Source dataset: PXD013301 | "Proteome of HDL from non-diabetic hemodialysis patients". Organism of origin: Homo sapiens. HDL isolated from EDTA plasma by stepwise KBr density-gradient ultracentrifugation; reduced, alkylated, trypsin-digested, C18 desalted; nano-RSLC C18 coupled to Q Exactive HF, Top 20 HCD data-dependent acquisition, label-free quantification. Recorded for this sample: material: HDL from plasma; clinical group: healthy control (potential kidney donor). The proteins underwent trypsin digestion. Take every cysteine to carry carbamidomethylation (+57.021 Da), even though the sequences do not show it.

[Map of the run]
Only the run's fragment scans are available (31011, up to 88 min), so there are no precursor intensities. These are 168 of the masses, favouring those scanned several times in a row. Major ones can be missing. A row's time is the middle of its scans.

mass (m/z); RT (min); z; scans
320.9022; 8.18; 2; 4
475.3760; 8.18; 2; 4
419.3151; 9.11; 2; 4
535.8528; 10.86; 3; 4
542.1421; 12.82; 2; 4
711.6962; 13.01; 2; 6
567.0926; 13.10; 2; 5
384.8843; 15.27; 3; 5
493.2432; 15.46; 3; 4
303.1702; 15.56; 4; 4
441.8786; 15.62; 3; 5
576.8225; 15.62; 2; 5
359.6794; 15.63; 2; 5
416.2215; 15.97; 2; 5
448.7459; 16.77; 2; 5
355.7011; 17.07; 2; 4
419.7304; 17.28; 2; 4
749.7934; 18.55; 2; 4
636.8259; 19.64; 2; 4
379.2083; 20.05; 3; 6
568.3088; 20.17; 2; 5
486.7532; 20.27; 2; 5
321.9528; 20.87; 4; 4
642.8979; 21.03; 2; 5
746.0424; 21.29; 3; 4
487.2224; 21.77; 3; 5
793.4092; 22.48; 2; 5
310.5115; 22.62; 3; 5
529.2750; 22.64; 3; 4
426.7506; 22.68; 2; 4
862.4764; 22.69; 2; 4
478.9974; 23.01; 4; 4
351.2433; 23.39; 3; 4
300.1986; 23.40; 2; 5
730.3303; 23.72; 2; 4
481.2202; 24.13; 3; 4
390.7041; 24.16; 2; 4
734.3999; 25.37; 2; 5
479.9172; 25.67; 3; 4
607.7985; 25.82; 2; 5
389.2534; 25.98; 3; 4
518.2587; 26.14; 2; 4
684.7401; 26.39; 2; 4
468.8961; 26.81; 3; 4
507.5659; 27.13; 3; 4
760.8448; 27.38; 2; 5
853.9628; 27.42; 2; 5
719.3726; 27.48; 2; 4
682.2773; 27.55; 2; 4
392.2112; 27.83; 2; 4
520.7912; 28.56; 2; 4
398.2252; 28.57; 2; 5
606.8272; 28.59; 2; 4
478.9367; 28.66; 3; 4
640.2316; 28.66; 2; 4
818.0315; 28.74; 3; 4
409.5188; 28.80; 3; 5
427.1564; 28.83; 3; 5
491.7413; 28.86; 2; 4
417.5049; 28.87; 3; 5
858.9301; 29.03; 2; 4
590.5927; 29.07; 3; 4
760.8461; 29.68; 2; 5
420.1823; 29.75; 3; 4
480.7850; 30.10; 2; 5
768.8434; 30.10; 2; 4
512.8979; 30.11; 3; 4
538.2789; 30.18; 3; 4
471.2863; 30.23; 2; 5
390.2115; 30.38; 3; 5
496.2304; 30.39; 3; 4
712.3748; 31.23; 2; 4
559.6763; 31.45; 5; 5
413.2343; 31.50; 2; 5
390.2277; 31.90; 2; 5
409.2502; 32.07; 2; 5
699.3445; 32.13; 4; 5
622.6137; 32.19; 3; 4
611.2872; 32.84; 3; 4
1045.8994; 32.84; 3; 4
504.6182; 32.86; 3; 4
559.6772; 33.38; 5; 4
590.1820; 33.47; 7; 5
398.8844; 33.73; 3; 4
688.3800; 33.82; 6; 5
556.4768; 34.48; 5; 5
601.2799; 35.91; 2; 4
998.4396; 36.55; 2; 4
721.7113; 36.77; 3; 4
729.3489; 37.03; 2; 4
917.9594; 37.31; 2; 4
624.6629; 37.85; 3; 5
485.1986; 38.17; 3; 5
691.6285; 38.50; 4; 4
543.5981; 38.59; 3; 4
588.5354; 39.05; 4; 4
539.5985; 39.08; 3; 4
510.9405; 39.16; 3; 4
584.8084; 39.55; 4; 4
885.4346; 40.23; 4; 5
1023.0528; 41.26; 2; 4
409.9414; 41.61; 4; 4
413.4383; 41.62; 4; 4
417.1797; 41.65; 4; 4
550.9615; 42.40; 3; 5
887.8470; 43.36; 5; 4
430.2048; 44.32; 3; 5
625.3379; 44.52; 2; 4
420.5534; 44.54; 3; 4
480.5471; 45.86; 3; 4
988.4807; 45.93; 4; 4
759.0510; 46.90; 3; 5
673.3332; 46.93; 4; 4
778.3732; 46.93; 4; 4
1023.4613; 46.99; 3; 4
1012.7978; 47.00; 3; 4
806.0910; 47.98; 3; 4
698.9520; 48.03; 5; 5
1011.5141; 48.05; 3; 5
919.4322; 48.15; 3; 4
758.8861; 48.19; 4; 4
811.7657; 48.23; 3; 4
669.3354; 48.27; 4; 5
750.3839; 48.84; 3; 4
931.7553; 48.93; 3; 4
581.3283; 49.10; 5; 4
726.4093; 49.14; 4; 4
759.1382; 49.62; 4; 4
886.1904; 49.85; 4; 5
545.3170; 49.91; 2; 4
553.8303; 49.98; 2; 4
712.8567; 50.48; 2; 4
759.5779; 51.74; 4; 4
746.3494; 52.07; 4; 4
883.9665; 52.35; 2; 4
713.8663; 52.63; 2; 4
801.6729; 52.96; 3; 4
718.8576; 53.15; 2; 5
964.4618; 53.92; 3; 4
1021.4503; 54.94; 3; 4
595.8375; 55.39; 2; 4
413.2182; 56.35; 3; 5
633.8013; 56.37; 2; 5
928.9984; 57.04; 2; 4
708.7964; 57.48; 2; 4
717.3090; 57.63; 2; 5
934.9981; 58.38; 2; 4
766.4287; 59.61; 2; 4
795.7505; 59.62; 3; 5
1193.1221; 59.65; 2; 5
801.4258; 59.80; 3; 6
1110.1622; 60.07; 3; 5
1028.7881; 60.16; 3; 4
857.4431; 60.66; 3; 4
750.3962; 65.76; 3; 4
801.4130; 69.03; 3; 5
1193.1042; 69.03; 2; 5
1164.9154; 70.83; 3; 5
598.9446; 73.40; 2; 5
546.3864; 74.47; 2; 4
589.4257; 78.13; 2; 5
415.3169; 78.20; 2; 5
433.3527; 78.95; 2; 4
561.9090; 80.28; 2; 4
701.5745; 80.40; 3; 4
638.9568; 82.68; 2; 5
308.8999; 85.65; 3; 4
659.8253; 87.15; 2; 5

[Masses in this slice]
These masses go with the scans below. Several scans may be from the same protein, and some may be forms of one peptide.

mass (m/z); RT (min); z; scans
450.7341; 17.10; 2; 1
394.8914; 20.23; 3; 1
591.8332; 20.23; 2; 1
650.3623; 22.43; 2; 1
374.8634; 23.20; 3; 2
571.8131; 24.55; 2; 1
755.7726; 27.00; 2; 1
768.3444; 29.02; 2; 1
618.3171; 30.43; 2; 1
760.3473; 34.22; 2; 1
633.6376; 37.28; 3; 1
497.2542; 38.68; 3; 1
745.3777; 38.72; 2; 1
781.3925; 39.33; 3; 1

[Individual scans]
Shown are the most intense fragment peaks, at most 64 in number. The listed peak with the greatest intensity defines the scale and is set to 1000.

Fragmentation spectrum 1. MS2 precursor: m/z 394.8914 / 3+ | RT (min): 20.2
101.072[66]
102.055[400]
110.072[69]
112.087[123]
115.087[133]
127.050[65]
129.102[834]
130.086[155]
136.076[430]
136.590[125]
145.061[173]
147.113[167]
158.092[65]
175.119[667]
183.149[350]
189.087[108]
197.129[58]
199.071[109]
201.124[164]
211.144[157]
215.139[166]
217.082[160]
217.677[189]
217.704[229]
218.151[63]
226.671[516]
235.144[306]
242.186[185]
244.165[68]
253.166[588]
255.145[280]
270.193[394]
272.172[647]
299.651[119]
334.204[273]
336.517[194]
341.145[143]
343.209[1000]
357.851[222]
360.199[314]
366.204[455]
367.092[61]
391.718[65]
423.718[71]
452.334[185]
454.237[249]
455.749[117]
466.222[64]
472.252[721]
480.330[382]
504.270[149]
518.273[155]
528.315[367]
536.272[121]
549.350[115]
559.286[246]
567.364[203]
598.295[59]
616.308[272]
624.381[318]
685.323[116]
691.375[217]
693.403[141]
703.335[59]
Peptide call: LRPLSGSEAPR (confidence 99%)
Peak labels:
* 175.119 = y_1
* 272.172 = y_2
* 136.590 = y_2^2
* 343.209 = y_3
* 472.252 = y_4
* 559.286 = y_5
* 616.308 = y_6
* 703.335 = y_7
* 270.193 = b_2
* 480.330 = b_4
* 567.364 = b_5
* 624.381 = b_6
* 158.092 = y_1-NH3
* 255.145 = y_2-NH3
* 454.237 = y_4-H2O
* 598.295 = y_6-H2O
* 299.651 = y_6-H2O^2
* 685.323 = y_7-H2O
* 253.166 = b_2-NH3
* 549.350 = b_5-H2O
* 693.403 = b_7-H2O
* 452.334 = a_4
* 127.050 = int. SG-H2O
* 145.061 = int. SG
* 183.149 = int. PL-CO
* 189.087 = int. SE-CO
* 199.071 = int. SE-H2O
* 201.124 = int. LS
* 211.144 = int. PL
* 217.082 = int. SE
* 102.055 = immonium E
* 112.087 = immonium R-NH3

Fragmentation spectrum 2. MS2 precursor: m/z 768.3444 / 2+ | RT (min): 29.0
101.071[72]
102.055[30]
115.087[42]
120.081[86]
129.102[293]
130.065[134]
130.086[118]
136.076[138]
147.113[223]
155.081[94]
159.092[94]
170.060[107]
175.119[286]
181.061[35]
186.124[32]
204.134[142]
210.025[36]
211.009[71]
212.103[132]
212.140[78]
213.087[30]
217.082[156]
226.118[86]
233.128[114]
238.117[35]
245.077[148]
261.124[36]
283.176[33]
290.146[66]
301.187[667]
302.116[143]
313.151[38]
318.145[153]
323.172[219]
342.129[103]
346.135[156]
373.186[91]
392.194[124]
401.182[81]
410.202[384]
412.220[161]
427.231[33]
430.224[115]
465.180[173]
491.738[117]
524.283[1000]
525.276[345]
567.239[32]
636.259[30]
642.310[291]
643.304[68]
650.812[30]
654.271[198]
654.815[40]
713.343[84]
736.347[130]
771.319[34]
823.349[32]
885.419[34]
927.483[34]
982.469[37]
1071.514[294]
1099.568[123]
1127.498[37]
Peptide call: YPGM(+15.99)PNFAPDEPGK (confidence 99%)
Peak labels:
* 147.113 = y_1
* 204.134 = y_2
* 301.187 = y_3
* 642.310 = y_6
* 713.343 = y_7
* 1071.514 = y_10
* 261.124 = b_2
* 318.145 = b_3
* 465.180 = b_4
* 823.349 = b_7
* 129.102 = y_1-H2O
* 130.086 = y_1-NH3
* 186.124 = y_2-H2O
* 283.176 = y_3-H2O
* 412.220 = y_4-H2O
* 401.182 = b_4-CH4SO
* 233.128 = a_2
* 736.347 = prec-CH4SO^2
* 302.116 = int. PGM(+15.99)
* 342.129 = int. PDE
* 102.055 = immonium E
* 120.081 = immonium F
* 136.076 = immonium Y

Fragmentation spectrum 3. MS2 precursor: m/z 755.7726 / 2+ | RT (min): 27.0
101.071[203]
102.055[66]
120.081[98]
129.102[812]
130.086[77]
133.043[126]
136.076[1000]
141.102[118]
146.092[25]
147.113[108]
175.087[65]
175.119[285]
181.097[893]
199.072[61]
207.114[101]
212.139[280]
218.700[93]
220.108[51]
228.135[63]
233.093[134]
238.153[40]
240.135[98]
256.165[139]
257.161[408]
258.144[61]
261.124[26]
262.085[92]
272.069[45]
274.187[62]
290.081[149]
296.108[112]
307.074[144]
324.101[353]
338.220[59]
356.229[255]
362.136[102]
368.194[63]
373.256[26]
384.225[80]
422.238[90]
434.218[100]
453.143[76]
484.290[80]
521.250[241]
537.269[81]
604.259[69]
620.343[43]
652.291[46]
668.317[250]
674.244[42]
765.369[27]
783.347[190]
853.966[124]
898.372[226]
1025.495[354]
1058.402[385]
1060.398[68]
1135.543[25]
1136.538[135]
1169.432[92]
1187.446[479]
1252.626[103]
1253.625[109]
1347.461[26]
Peptide call: YCECDDFSCVR (confidence 99%)
Peak labels:
* 175.119 = y_1
* 274.187 = y_2
* 434.218 = y_3
* 521.250 = y_4
* 668.317 = y_5
* 783.347 = y_6
* 898.372 = y_7
* 1058.402 = y_8
* 1187.446 = y_9
* 674.244 = y_10^2
* 324.101 = b_2
* 453.143 = b_3
* 257.161 = y_2-NH3
* 1169.432 = y_9-H2O
* 296.108 = a_2
* 262.085 = int. CE-CO
* 272.069 = int. CE-H2O
* 290.081 = int. CE
* 102.055 = immonium E
* 120.081 = immonium F
* 133.043 = immonium C(cam)
* 136.076 = immonium Y

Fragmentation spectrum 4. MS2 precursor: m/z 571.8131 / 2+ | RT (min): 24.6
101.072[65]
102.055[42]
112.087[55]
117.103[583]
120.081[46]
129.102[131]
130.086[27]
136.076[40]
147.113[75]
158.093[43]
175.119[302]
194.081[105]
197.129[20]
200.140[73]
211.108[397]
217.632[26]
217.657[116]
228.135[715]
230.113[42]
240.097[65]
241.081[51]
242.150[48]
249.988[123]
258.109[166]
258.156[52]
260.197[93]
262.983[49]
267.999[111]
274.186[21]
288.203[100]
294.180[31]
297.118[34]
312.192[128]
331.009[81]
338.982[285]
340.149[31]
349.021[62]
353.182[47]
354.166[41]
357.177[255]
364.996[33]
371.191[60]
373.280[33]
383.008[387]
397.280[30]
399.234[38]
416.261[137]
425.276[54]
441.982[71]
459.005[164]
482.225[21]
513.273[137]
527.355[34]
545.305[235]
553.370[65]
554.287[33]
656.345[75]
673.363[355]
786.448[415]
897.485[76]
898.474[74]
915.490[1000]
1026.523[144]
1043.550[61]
Peptide call: VQELQEQLR (confidence 99%)
Peak labels:
* 175.119 = y_1
* 288.203 = y_2
* 416.261 = y_3
* 545.305 = y_4
* 673.363 = y_5
* 786.448 = y_6
* 915.490 = y_7
* 1043.550 = y_8
* 228.135 = b_2
* 357.177 = b_3
* 158.093 = y_1-NH3
* 399.234 = y_3-NH3
* 897.485 = y_7-H2O
* 1026.523 = y_8-NH3
* 513.273 = y_8-H2O^2
* 211.108 = b_2-NH3
* 340.149 = b_3-NH3
* 200.140 = a_2
* 230.113 = int. QE-CO
* 240.097 = int. QE-H2O
* 242.150 = int. LQ
* 258.109 = int. QE
* 353.182 = int. QEL-H2O
* 371.191 = int. QEL
* 101.072 = immonium Q
* 102.055 = immonium E
* 112.087 = immonium R-NH3

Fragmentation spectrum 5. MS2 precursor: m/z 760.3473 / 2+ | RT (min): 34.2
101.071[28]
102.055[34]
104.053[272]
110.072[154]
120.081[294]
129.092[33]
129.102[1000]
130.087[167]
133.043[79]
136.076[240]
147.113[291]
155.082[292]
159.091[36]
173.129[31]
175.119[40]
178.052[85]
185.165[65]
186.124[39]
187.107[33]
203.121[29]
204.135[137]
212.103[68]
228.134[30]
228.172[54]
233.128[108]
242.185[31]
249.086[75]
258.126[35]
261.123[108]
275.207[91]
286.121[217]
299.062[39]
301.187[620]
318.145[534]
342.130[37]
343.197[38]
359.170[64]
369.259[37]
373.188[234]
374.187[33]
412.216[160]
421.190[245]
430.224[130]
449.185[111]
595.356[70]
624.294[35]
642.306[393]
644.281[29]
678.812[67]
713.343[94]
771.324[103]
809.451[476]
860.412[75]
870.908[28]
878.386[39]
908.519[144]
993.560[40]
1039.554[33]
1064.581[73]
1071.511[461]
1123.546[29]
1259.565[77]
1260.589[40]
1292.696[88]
Against scan 2, this peptide measures about 15.99 Da lighter. Recurring here: scan 2's b_2, b_3, y_1, y_2, y_3, y_6, y_7 and y_10. Moved by the same mass: scan 2's b_4 to 449.185.
Peptide call: YPGMPNFAPDEPGK (confidence 99%)
Peak labels:
* 147.113 = y_1
* 204.135 = y_2
* 301.187 = y_3
* 430.224 = y_4
* 642.306 = y_6
* 713.343 = y_7
* 860.412 = y_8
* 1071.511 = y_10
* 1259.565 = y_12
* 678.812 = y_13^2
* 261.123 = b_2
* 318.145 = b_3
* 449.185 = b_4
* 878.386 = b_8
* 129.102 = y_1-H2O
* 130.087 = y_1-NH3
* 186.124 = y_2-H2O
* 187.107 = y_2-NH3
* 412.216 = y_4-H2O
* 624.294 = y_6-H2O
* 233.128 = a_2
* 421.190 = a_4
* 155.082 = int. PG
* 212.103 = int. PN
* 286.121 = int. PGM
* 342.130 = int. PDE
* 359.170 = int. PNF
* 644.281 = int. PGMPNF
* 102.055 = immonium E
* 104.053 = immonium M
* 120.081 = immonium F
* 136.076 = immonium Y

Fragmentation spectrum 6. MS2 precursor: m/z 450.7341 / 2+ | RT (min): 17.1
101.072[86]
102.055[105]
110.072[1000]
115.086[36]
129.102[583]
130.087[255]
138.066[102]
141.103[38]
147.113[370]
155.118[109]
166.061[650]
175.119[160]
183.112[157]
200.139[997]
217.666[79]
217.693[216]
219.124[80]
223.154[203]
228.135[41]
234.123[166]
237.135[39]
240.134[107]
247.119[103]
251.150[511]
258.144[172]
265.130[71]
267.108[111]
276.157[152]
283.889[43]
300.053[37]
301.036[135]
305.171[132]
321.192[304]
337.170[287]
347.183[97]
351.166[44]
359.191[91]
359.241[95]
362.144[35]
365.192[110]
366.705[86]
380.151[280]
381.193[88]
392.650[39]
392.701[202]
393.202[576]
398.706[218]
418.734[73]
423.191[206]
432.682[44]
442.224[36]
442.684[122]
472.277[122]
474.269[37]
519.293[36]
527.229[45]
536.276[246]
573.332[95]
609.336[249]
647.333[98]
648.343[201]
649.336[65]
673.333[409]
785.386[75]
Peptide call: NIHIM(+15.99)EK (confidence 99%)
Peak labels:
* 147.113 = y_1
* 276.157 = y_2
* 423.191 = y_3
* 536.276 = y_4
* 673.333 = y_5
* 337.170 = y_5^2
* 228.135 = b_2
* 365.192 = b_3
* 129.102 = y_1-H2O
* 130.087 = y_1-NH3
* 258.144 = y_2-H2O
* 359.191 = y_3-CH4SO
* 472.277 = y_4-CH4SO
* 609.336 = y_5-CH4SO
* 305.171 = y_5-CH4SO^2
* 347.183 = b_3-H2O
* 200.139 = a_2
* 418.734 = prec-CH4SO^2
* 442.224 = prec-NH3^2
* 527.229 = int. HIM(+15.99)E
* 102.055 = immonium E
* 110.072 = immonium H

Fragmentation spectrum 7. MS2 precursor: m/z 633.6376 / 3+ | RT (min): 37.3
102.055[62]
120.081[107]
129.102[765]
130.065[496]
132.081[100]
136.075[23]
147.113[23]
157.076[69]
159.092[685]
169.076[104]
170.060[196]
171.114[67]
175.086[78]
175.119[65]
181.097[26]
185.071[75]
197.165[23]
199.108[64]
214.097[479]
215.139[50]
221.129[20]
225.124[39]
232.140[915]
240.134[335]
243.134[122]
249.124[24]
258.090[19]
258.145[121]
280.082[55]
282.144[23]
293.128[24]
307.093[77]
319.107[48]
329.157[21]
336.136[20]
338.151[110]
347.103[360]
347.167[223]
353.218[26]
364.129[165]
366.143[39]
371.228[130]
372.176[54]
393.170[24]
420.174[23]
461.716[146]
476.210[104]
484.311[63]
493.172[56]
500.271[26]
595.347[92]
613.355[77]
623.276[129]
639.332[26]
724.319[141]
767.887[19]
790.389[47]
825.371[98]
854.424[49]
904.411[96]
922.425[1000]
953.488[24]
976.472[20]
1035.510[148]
Peptide call: none found

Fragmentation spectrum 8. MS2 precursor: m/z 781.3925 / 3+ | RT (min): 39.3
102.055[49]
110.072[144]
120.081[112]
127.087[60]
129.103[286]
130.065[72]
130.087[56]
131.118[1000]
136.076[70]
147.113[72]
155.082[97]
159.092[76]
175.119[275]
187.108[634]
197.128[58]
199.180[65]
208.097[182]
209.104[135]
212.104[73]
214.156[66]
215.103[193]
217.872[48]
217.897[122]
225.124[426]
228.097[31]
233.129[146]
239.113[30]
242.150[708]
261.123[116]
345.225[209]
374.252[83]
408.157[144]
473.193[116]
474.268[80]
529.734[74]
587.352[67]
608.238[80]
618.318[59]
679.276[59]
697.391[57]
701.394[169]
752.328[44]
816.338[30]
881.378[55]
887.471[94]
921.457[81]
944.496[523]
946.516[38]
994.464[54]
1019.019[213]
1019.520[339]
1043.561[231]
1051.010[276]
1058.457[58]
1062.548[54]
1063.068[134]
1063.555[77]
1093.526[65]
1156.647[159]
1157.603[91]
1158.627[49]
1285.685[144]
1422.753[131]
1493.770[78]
Peptide call: LQPYM(+15.99)AEAHELVGWNLEGLR (confidence 99%)
Peak labels:
* 175.119 = y_1
* 345.225 = y_3
* 474.268 = y_4
* 587.352 = y_5
* 701.394 = y_6
* 887.471 = y_7
* 944.496 = y_8
* 1043.561 = y_9
* 1156.647 = y_10
* 1285.685 = y_11
* 1422.753 = y_12
* 1493.770 = y_13
* 1051.010 = y_18^2
* 242.150 = b_2
* 1019.019 = y_18-CH4SO^2
* 225.124 = b_2-NH3
* 214.156 = a_2
* 209.104 = int. AH
* 233.129 = int. PY-CO
* 261.123 = int. PY
* 408.157 = int. PYM(+15.99)
* 608.238 = int. PYM(+15.99)AE
* 679.276 = int. PYM(+15.99)AEA
* 102.055 = immonium E
* 110.072 = immonium H
* 136.076 = immonium Y
* 159.092 = immonium W
* 1019.520 = y_18-CH4SO^2 iso1

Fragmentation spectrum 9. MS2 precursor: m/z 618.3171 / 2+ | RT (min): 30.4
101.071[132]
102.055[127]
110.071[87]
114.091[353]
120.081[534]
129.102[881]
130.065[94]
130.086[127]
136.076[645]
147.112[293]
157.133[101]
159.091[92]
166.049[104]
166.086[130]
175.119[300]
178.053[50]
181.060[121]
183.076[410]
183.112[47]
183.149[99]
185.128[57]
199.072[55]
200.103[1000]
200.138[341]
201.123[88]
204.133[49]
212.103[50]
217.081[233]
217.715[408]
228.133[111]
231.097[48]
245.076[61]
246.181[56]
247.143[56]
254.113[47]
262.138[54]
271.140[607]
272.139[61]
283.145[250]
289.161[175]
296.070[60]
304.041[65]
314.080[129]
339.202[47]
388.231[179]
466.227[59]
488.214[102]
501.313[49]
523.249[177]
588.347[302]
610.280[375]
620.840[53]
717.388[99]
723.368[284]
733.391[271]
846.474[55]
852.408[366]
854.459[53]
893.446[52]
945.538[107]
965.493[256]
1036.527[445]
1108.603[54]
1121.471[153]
Peptide call: AQALEISGGFDK (confidence 99%)
Peak labels:
* 147.112 = y_1
* 262.138 = y_2
* 466.227 = y_4
* 523.249 = y_5
* 610.280 = y_6
* 723.368 = y_7
* 852.408 = y_8
* 965.493 = y_9
* 1036.527 = y_10
* 200.103 = b_2
* 271.140 = b_3
* 129.102 = y_1-H2O
* 130.086 = y_1-NH3
* 183.076 = b_2-NH3
* 254.113 = b_3-NH3
* 157.133 = int. AL-CO
* 183.112 = int. IS-H2O
* 185.128 = int. AL
* 201.123 = int. IS
* 101.071 = immonium Q
* 102.055 = immonium E
* 120.081 = immonium F

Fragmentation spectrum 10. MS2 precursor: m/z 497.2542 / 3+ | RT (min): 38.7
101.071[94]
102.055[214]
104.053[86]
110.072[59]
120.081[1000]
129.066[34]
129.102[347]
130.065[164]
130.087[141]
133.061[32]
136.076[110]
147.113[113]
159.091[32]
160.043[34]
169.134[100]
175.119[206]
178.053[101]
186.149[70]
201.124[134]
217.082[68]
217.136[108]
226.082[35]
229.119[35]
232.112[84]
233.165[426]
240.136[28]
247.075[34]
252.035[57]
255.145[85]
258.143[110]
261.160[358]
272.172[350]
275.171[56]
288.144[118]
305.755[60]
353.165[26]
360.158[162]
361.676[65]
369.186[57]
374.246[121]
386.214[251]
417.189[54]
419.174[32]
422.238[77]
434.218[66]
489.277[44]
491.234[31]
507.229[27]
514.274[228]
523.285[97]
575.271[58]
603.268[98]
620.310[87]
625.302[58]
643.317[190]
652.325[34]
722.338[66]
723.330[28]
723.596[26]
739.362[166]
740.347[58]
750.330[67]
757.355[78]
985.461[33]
Peptide call: IFLMDLNEQNPR (confidence 99%)
Peak labels:
* 175.119 = y_1
* 272.172 = y_2
* 386.214 = y_3
* 514.274 = y_4
* 643.317 = y_5
* 757.355 = y_6
* 985.461 = y_8
* 261.160 = b_2
* 374.246 = b_3
* 620.310 = b_5
* 255.145 = y_2-NH3
* 369.186 = y_3-NH3
* 625.302 = y_5-H2O
* 233.165 = a_2
* 201.124 = int. DL-CO
* 229.119 = int. DL
* 247.075 = int. MD
* 360.158 = int. LMD
* 507.229 = int. FLMD
* 101.071 = immonium Q
* 102.055 = immonium E
* 104.053 = immonium M
* 120.081 = immonium F
Looks chimeric with: MREWFSETFQK [z=3] - y_1 147.113, y_2 275.171, b_3 417.189, y_3 422.238, y_4 523.285, b_4 603.268, y_6 739.362

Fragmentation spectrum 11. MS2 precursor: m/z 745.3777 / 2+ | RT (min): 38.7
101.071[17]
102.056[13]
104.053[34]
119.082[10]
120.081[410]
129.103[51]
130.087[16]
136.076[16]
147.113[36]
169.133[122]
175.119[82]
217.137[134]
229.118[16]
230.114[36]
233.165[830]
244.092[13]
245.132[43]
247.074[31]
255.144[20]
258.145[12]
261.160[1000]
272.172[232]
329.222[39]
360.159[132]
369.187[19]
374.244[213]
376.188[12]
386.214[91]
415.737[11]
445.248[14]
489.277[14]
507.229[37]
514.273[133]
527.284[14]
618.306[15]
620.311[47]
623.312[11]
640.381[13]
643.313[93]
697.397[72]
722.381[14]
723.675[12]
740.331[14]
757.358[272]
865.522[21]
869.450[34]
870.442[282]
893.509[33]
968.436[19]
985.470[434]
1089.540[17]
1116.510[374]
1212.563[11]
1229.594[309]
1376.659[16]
The same neutral mass as scan 10, in a different charge state and at about the same time. The peaks in common include that scan's b_5, y_1, y_2, y_3, y_4, y_5, y_6 and y_8.
Peptide call: IFLMDLNEQNPR (confidence 99%)
Peak labels:
* 175.119 = y_1
* 272.172 = y_2
* 386.214 = y_3
* 514.273 = y_4
* 643.313 = y_5
* 757.358 = y_6
* 870.442 = y_7
* 985.470 = y_8
* 1116.510 = y_9
* 1229.594 = y_10
* 1376.659 = y_11
* 261.160 = b_2
* 374.244 = b_3
* 620.311 = b_5
* 255.144 = y_2-NH3
* 369.187 = y_3-NH3
* 740.331 = y_6-NH3
* 968.436 = y_8-NH3
* 1212.563 = y_10-NH3
* 233.165 = a_2
* 217.137 = int. LM-CO
* 229.118 = int. DL
* 244.092 = int. NE
* 245.132 = int. LM
* 247.074 = int. MD
* 360.159 = int. LMD
* 507.229 = int. FLMD
* 101.071 = immonium Q
* 102.056 = immonium E
* 104.053 = immonium M
* 120.081 = immonium F

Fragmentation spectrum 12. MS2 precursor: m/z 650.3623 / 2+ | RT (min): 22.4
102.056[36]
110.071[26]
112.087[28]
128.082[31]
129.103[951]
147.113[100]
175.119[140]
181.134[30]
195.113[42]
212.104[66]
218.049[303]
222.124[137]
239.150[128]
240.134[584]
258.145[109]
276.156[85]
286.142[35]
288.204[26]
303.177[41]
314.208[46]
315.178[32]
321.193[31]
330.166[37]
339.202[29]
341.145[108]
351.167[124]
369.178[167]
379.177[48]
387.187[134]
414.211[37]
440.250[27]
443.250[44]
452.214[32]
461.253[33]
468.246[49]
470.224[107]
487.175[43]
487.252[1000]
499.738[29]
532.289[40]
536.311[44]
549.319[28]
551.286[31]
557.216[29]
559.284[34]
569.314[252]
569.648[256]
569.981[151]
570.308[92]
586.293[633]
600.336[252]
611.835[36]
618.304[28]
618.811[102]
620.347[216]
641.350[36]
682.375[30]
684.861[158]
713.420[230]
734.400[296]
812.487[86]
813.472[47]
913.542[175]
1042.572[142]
Peptide call: EKETVIIPNEK (confidence 99%)
Peak labels:
* 147.113 = y_1
* 276.156 = y_2
* 487.252 = y_4
* 600.336 = y_5
* 713.420 = y_6
* 812.487 = y_7
* 913.542 = y_8
* 1042.572 = y_9
* 258.145 = b_2
* 387.187 = b_3
* 813.472 = b_7
* 129.103 = y_1-H2O
* 240.134 = b_2-H2O
* 369.178 = b_3-H2O
* 470.224 = b_4-H2O
* 682.375 = b_6-H2O
* 102.056 = a_1
* 641.350 = prec-H2O^2
* 314.208 = int. TVI
* 330.166 = int. ETV
* 341.145 = int. PNE
* 443.250 = int. ETVI

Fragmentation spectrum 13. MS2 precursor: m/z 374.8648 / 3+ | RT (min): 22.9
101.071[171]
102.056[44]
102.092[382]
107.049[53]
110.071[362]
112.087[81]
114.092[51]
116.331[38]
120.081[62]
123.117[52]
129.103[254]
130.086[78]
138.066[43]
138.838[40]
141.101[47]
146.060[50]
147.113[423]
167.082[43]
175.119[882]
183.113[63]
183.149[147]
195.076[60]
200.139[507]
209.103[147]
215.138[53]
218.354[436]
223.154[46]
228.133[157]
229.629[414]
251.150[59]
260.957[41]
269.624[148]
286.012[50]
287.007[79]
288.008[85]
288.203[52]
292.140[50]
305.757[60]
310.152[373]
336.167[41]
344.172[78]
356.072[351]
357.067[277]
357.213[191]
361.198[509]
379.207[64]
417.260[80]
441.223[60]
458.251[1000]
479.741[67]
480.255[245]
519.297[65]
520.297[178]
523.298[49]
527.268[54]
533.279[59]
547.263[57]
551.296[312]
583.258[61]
Peptide call: TAHLGANPWR (confidence 99%)
Peak labels:
* 175.119 = y_1
* 361.198 = y_2
* 458.251 = y_3
* 229.629 = y_3^2
* 310.152 = b_3
* 480.255 = b_5
* 551.296 = b_6
* 344.172 = y_2-NH3
* 441.223 = y_3-NH3
* 292.140 = b_3-H2O
* 533.279 = b_6-H2O
* 523.298 = a_6
* 209.103 = int. AH
* 223.154 = int. HL-CO
* 251.150 = int. HL
* 379.207 = int. AHLG
* 110.071 = immonium H
* 112.087 = immonium R-NH3

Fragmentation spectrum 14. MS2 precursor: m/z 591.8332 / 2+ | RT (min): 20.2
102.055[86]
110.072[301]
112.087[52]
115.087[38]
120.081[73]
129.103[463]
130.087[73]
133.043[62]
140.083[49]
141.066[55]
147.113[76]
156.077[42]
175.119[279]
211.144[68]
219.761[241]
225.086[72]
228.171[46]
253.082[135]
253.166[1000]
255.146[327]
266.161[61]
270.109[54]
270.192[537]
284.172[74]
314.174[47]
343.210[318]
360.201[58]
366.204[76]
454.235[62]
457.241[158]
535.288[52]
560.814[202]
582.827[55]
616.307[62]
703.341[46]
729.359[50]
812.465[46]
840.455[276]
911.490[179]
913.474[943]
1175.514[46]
Same neutral mass as scan 1, at another charge and at about the same time. Shared peaks include that scan's b_2, y_1, y_3, y_6 and y_7.
Peptide call: LRPLSGSEAPR (confidence 99%)
Peak labels:
* 175.119 = y_1
* 343.210 = y_3
* 616.307 = y_6
* 703.341 = y_7
* 913.474 = y_9
* 457.241 = y_9^2
* 535.288 = y_10^2
* 270.192 = b_2
* 840.455 = b_8
* 911.490 = b_9
* 255.146 = y_2-NH3
* 454.235 = y_4-H2O
* 253.166 = b_2-NH3
* 812.465 = a_8
* 582.827 = prec-H2O^2
* 211.144 = int. PL
* 102.055 = immonium E
* 112.087 = immonium R-NH3

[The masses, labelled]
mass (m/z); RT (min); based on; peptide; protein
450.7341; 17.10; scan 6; NIHIM(+15.99)EK; PON3
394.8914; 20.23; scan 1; LRPLSGSEAPR; APOA5
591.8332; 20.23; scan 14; LRPLSGSEAPR; APOA5
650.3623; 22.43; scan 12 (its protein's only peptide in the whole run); EKETVIIPNEK; OGN (rests on one peptide)
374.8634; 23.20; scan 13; TAHLGANPWR; GP1BB
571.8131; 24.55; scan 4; VQELQEQLR; APOA5
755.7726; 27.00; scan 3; YCECDDFSCVR; ITGB3
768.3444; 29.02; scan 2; YPGM(+15.99)PNFAPDEPGK; PON3
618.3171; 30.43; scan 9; AQALEISGGFDK; PON3
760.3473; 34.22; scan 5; YPGMPNFAPDEPGK; PON3
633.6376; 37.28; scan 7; unknown; -
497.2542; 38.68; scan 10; IFLMDLNEQNPR; PON3
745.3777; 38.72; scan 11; IFLMDLNEQNPR; PON3
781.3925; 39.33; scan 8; LQPYM(+15.99)AEAHELVGWNLEGLR; APOA5

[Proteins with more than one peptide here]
- Scans 1, 4, 8 and 14: 3 peptides of Apolipoprotein A-V (APOA5, Q6Q788). These scans cover residues 74-84, 107-126 and 144-152 of its 366 residues.
- Scans 2, 5, 6, 9, 10 and 11: 4 peptides of Serum paraoxonase/lactonase 3 (PON3, Q15166). These scans cover residues 71-108 and 243-249 of its 354 residues.